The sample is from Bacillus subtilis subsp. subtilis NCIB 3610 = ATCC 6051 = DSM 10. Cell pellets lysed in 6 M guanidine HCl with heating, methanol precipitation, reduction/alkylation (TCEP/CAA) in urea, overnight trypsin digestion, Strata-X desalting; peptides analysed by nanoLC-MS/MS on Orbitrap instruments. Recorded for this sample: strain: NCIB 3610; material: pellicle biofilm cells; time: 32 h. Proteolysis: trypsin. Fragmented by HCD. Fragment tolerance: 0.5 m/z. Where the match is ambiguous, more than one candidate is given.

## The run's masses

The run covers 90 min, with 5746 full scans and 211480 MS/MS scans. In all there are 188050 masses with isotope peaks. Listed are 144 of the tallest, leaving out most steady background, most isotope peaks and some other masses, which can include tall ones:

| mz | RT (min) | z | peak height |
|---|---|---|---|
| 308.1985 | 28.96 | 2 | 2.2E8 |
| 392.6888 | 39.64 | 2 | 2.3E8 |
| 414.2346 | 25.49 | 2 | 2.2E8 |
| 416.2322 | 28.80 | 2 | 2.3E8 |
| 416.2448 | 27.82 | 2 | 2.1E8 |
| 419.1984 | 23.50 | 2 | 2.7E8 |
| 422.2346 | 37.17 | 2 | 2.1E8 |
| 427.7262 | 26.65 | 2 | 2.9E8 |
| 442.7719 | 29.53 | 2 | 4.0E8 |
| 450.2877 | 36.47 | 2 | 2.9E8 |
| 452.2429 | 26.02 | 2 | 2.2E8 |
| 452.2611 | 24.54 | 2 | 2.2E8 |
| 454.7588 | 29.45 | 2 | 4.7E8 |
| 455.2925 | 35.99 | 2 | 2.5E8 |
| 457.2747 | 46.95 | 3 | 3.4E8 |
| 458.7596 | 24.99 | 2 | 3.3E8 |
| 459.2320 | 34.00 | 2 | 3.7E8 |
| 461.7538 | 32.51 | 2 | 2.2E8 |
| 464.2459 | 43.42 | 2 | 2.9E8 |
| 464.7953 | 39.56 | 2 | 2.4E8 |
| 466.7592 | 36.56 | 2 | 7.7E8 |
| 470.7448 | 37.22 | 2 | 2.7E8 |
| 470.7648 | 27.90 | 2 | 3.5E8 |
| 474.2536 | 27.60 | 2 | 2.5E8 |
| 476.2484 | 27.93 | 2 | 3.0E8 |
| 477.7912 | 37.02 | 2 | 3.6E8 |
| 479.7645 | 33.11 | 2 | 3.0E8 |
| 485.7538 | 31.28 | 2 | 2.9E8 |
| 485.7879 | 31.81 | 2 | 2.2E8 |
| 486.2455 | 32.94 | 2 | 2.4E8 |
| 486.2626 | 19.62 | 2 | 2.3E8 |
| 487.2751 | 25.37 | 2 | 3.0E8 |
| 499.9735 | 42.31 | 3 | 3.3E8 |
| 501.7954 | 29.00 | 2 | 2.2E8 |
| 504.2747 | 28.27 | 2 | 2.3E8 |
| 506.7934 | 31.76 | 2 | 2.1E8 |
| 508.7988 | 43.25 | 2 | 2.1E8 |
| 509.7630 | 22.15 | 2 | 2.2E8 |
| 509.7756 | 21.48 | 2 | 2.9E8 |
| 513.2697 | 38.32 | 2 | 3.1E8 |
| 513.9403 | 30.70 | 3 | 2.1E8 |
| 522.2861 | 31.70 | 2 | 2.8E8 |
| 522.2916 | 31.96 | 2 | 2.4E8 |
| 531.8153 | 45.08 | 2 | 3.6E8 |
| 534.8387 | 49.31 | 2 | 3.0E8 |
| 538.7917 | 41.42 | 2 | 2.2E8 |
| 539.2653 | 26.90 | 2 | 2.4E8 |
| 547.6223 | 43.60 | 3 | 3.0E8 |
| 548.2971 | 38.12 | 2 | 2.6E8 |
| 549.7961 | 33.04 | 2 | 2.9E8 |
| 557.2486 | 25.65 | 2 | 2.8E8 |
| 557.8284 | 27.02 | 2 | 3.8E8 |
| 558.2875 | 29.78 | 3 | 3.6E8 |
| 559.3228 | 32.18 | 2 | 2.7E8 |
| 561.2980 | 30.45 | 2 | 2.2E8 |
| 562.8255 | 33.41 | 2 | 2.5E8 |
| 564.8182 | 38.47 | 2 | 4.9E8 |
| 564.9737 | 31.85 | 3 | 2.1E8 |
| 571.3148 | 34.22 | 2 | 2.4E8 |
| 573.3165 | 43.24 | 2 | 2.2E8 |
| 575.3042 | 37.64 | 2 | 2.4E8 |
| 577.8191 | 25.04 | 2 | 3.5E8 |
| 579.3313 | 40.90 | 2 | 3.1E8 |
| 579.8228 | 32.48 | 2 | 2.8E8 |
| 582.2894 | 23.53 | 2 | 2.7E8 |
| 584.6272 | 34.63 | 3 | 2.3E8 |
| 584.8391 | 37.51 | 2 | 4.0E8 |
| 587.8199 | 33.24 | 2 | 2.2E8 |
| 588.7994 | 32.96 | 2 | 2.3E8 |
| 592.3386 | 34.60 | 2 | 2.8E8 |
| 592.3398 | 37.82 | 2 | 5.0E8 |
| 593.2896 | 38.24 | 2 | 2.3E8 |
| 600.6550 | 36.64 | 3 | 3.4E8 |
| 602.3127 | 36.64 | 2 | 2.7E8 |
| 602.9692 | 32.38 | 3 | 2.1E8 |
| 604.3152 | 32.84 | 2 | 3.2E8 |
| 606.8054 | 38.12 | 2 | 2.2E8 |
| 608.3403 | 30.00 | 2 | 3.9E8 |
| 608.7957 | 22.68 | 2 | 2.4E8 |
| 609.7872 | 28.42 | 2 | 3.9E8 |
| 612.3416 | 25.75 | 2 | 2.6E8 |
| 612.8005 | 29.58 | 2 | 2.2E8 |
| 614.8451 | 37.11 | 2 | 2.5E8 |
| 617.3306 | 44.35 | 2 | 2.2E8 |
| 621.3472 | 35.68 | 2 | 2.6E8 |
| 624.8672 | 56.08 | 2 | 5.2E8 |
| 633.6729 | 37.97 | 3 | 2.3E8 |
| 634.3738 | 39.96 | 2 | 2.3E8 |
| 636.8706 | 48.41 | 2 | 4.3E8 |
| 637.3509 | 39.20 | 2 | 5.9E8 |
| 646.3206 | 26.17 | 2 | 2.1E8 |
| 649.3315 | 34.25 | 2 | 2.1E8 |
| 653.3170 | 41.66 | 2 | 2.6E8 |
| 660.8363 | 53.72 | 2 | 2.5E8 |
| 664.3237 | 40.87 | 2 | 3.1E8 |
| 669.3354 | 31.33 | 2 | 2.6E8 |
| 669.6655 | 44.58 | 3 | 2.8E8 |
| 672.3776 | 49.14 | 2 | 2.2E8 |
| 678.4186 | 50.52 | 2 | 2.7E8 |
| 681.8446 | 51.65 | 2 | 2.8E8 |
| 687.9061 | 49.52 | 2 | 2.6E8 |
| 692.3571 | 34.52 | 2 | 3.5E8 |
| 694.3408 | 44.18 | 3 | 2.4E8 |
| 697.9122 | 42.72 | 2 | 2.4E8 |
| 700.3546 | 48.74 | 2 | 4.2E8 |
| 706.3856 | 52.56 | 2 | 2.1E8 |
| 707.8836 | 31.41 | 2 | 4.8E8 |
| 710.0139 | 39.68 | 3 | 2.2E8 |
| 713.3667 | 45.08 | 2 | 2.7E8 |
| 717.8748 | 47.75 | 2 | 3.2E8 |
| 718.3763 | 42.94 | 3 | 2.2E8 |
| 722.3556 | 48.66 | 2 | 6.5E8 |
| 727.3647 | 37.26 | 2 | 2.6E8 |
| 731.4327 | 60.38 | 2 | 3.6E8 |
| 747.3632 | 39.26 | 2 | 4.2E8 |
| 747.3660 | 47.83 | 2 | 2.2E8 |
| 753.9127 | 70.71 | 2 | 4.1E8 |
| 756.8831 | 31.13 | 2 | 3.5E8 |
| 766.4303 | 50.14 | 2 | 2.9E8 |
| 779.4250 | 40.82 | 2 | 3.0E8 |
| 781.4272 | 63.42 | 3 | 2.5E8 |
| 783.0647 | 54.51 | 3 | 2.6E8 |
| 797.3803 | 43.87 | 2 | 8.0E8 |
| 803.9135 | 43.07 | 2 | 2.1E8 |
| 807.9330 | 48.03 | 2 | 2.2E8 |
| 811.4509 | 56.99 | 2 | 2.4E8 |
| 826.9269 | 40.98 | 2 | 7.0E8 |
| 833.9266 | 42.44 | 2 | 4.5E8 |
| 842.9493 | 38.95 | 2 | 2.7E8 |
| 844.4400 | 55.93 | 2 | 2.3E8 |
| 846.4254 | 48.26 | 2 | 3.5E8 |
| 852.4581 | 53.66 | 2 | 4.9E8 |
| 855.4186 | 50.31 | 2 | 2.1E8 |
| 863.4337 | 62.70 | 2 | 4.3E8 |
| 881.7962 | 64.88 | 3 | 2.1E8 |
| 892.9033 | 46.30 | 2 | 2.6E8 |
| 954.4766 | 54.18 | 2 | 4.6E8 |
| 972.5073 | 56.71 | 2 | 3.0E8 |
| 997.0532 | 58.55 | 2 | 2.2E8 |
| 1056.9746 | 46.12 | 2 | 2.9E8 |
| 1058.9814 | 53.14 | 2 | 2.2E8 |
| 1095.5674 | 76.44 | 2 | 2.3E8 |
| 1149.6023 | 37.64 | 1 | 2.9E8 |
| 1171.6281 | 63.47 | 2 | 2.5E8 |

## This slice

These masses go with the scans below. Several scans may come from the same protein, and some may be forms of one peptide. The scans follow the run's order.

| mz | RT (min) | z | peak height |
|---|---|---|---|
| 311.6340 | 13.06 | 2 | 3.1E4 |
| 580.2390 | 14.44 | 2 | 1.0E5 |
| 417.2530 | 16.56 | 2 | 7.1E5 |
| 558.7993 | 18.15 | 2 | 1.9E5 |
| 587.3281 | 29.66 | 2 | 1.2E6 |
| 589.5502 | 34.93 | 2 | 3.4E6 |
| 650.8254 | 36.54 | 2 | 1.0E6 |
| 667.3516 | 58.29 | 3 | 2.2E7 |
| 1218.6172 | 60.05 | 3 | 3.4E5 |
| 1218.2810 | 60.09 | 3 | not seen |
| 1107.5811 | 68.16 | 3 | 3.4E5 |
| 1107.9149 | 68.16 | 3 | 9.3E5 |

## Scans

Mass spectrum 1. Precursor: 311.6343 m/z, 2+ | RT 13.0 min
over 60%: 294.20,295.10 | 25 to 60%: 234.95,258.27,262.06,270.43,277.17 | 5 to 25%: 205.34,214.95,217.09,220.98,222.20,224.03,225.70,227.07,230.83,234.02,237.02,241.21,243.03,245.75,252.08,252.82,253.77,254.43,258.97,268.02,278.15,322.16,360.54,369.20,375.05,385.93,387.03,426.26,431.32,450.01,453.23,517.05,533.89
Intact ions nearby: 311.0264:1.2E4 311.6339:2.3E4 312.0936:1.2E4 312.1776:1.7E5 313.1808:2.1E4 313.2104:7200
Fragment ions: none made
Peptide candidates: none found

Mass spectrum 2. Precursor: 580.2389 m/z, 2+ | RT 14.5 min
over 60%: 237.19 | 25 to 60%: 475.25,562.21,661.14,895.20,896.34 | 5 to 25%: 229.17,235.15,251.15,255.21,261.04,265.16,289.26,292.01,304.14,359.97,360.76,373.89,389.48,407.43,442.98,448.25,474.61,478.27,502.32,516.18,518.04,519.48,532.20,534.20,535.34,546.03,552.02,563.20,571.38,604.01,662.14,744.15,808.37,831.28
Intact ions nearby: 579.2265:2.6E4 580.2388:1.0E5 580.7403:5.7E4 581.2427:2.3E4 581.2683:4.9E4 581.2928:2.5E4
Fragment ions: 237.19 (a(2)); 265.16 (b(2)); 289.26 (y(2)); 448.25 (y(8)(2+)); 475.25 (y(4)); 571.38 (parent-H2O(2+)); 661.14 (y(6)); 662.14 (y(6) iso1); 808.37 (y(7)); 895.20 (y(8)); 896.34 (y(8) iso1)
Peptide candidates:
* TYSM(+15.99)GEGENR - firm, 99%

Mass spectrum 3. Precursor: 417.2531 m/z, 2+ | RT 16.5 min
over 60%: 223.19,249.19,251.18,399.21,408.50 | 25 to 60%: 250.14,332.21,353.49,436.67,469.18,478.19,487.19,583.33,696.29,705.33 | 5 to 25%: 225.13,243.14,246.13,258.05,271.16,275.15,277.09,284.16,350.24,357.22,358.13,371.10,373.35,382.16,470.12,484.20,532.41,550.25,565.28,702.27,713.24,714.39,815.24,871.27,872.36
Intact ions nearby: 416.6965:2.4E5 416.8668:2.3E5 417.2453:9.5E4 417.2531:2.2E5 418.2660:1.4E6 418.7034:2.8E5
Fragment ions: 223.19 (a(2)); 251.18 (b(2)); 284.16 (y(2)); 332.21 (b(3)-H2O); 350.24 (b(3)); 371.10 (y(3)); 408.50 (parent-H2O(2+)); 484.20 (y(4)); 532.41 (b(5)-H2O); 550.25 (b(5)); 565.28 (y(5)-H2O); 583.33 (y(5)); 696.29 (y(6))
Peptide candidates:
* HLVISHK - firm, 99%

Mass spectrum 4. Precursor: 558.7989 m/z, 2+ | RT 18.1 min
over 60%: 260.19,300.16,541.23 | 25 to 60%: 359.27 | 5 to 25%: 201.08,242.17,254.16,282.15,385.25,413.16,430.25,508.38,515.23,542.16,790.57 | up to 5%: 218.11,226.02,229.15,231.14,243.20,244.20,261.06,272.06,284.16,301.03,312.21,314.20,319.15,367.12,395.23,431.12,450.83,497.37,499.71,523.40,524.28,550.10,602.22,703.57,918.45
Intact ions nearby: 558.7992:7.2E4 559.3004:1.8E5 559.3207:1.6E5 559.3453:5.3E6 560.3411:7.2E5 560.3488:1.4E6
Fragment ions: 201.08 (y(2)-NH3); 218.11 (y(2)); 319.15 (y(3)); 508.38 (y(10)(2+)); 602.22 (b(6)); 790.57 (y(8)); 918.45 (y(9))
Peptide candidates:
* TPQSTSPVTAK - good, 90%

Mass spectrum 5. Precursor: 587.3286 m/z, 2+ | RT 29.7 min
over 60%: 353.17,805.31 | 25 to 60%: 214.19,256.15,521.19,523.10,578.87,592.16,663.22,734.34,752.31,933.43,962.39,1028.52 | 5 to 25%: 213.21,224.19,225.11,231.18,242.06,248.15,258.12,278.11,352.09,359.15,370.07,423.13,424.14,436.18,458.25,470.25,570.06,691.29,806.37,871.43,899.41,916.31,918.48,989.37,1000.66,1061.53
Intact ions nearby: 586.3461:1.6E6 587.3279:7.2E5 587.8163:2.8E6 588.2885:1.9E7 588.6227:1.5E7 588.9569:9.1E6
Fragment ions: 231.18 (y(2)-NH3); 248.15 (y(2)); 256.15 (b(3)); 359.15 (y(3)-H2O); 521.19 (y(5)); 592.16 (y(6)); 691.29 (y(7)); 805.31 (y(8)); 806.37 (y(8) iso1); 918.48 (y(9)); 989.37 (y(10))
Peptide candidates:
* LAAINVASGETK - firm, 99%

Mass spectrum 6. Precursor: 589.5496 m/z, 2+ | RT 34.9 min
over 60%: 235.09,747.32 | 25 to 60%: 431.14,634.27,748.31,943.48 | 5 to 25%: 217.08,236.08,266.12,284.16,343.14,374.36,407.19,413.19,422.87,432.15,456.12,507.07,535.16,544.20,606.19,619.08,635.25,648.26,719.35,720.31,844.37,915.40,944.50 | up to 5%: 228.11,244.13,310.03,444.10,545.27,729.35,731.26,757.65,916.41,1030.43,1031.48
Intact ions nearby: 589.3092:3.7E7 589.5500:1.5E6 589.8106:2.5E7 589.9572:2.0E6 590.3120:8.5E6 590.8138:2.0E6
Fragment ions: none made
Peptide candidates: unidentified

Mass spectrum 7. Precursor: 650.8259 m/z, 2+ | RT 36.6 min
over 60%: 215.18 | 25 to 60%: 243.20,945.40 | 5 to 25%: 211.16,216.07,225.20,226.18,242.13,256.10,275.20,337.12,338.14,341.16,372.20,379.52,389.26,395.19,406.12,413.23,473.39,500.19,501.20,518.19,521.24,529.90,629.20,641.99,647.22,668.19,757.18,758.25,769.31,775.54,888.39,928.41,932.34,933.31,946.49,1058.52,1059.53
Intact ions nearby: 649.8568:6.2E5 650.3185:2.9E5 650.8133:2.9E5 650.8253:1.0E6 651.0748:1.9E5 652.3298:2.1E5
Fragment ions: 256.10 (b(3)); 341.16 (a(4)); 389.26 (y(4)-NH3); 406.12 (y(4)); 521.24 (y(5)); 641.99 (parent-H2O(2+)); 668.19 (y(6)); 769.31 (y(7)); 932.34 (y(8)); 933.31 (y(8) iso1)
Peptide candidates:
* TGPLYTFDTASK - good, 90%

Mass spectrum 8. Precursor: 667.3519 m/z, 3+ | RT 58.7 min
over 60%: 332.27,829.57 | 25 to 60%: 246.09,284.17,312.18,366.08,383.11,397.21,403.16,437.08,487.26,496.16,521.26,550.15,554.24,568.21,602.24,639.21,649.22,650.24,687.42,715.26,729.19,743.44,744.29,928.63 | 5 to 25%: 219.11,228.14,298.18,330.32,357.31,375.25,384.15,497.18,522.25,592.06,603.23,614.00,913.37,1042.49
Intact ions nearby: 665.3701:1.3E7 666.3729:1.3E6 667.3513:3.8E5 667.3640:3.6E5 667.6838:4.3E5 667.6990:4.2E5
Fragment ions: 228.14 (y(2)-H2O); 246.09 (y(2)); 312.18 (b(4)-H2O); 330.32 (b(4)); 383.11 (b(5)-H2O); 496.16 (b(6)-H2O or y(13)(3+)); 521.26 (y(4)); 592.06 (y(5)); 614.00 (y(11)(2+)); 687.42 (y(12)(2+)); 729.19 (y(6)); 913.37 (y(8)); 1042.49 (y(9))
Peptide candidates:
* GGNTALLFALEALHAC(+57.02)DVK - good, 90%

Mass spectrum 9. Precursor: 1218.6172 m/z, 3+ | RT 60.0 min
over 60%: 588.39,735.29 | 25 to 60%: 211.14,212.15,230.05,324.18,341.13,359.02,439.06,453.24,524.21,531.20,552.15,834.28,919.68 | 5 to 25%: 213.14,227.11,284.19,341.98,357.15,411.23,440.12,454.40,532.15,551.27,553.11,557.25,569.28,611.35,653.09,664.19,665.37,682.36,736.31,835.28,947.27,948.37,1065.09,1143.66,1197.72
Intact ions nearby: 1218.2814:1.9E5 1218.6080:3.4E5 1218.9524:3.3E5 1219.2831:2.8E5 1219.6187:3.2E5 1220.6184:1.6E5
Fragment ions: 230.05 (b(2)); 341.13 (b(3)-H2O); 359.02 (b(3)); 439.06 (b(4)-NH3); 531.20 (y(5)); 532.15 (y(5) iso1); 551.27 (b(5)-H2O); 552.15 (b(5)-NH3); 569.28 (b(5)); 588.39 (y(6)); 664.19 (b(6)-H2O); 665.37 (b(6)-NH3); 682.36 (b(6)); 735.29 (y(7)); 736.31 (y(7) iso1); 834.28 (y(8)); 835.28 (y(8) iso1); 947.27 (y(9)); 1143.66 (y(11))
Peptide candidates:
* QTEPIIEASPWGTDGGLLYHAGDTPVIVFGPGETK isolated at M+1 - good, 90%

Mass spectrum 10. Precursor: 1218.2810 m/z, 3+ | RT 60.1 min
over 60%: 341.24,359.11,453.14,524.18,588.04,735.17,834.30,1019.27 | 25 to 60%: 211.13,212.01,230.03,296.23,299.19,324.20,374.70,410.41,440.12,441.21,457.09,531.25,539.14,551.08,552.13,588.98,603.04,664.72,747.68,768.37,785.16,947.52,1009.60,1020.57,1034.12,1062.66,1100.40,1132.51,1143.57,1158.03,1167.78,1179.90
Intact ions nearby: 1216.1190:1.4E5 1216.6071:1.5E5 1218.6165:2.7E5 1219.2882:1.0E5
Fragment ions: 230.03 (b(2)); 359.11 (b(3)); 531.25 (y(5)); 588.04 (y(6)); 588.98 (y(6) iso1); 735.17 (y(7)); 834.30 (y(8)); 947.52 (y(9)); 1143.57 (y(11))
Peptide candidates:
* QTEPIIEASPWGTDGGLLYHAGDTPVIVFGPGETK - good, 90%

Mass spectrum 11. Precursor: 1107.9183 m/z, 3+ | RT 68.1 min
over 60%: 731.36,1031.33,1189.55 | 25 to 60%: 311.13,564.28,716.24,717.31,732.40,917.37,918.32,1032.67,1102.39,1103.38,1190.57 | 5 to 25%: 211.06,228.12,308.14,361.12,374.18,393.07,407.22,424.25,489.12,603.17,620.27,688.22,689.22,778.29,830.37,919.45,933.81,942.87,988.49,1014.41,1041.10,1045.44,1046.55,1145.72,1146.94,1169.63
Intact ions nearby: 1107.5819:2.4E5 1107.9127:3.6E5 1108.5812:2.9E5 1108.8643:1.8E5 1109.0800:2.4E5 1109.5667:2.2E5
Fragment ions: 361.12 (y(3)); 689.22 (b(6)); 731.36 (y(7)); 732.40 (y(7) iso1); 917.37 (y(8)); 918.32 (b(8)); 919.45 (b(8) iso1); 942.87 (y(19)(2+)); 988.49 (y(9)); 1014.41 (b(9)-NH3); 1031.33 (b(9)); 1045.44 (y(10)); 1046.55 (y(10) iso1); 1102.39 (y(11)); 1103.38 (y(11) iso1); 1145.72 (y(23)(2+)); 1189.55 (y(12)); 1190.57 (y(12) iso1)
Peptide candidates:
* ISDPLYDNIPIPVPVNIGTISGGAWPSSVADR isolated at M+1 - fair, 65%
* ISDPLYDNIPIPVPVN(+0.98)IGTISGGAWPSSVADR - speculative, 20%
Either deamidation, or the instrument picked a heavier isotope.

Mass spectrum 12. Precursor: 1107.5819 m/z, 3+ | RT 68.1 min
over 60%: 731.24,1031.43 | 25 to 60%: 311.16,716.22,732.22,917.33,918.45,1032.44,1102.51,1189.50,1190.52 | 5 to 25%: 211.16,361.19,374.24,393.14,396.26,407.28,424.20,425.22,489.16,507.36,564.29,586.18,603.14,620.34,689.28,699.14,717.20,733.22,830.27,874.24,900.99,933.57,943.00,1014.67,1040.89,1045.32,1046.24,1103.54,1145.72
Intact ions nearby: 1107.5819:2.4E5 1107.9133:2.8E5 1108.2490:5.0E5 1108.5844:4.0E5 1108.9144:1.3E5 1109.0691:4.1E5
Fragment ions: 361.19 (y(3)); 689.28 (b(6)); 731.24 (y(7)); 732.22 (y(7) iso1); 917.33 (y(8)); 918.45 (b(8)); 933.57 (y(19)-H2O(2+)); 1031.43 (b(9)); 1032.44 (b(9) iso1); 1040.89 (y(21)(2+)); 1045.32 (y(10)); 1046.24 (y(10) iso1); 1102.51 (y(11)); 1103.54 (y(11) iso1); 1145.72 (y(23)(2+)); 1189.50 (y(12)); 1190.52 (y(12) iso1)
Peptide candidates:
* ISDPLYDNIPIPVPVNIGTISGGAWPSSVADR - good, 90%

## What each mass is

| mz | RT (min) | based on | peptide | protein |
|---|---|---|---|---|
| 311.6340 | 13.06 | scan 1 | no label | - |
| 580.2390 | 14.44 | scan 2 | TYSM(+15.99)GEGENR | khpB |
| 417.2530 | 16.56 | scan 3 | HLVISHK | khpB |
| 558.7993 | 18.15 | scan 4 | TPQSTSPVTAK | yqgU |
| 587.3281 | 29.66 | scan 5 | LAAINVASGETK | yqgU |
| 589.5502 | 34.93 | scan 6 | no label | - |
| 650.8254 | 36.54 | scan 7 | TGPLYTFDTASK | yqgU |
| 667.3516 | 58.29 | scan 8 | GGNTALLFALEALHAC(+57.02)DVK | yodQ |
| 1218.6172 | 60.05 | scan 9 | QTEPIIEASPWGTDGGLLYHAGDTPVIVFGPGETK isolated at M+1 | yodQ |
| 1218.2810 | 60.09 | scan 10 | QTEPIIEASPWGTDGGLLYHAGDTPVIVFGPGETK | yodQ |
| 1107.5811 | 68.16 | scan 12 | ISDPLYDNIPIPVPVNIGTISGGAWPSSVADR | yodQ |
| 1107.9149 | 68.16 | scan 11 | ISDPLYDNIPIPVPVNIGTISGGAWPSSVADR isolated at M+1 (uncertain) | yodQ |

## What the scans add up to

- Scans 2 and 3: 2 peptides of RNA-binding protein KhpB (khpB, Q01620). These scans cover residues 191-207 of its 208 residues.
- Scans 4, 5 and 7: 3 peptides of Uncharacterized lipoprotein YqgU (yqgU, P54498). These scans cover residues 201-212, 248-258 and 294-305 of its 353 residues.
- Scans 8, 9, 10, 11 and 12: 3 peptides of Uncharacterized metallohydrolase YodQ (yodQ, O34984). These scans cover residues 139-157, 252-283 and 357-391 of its 436 residues.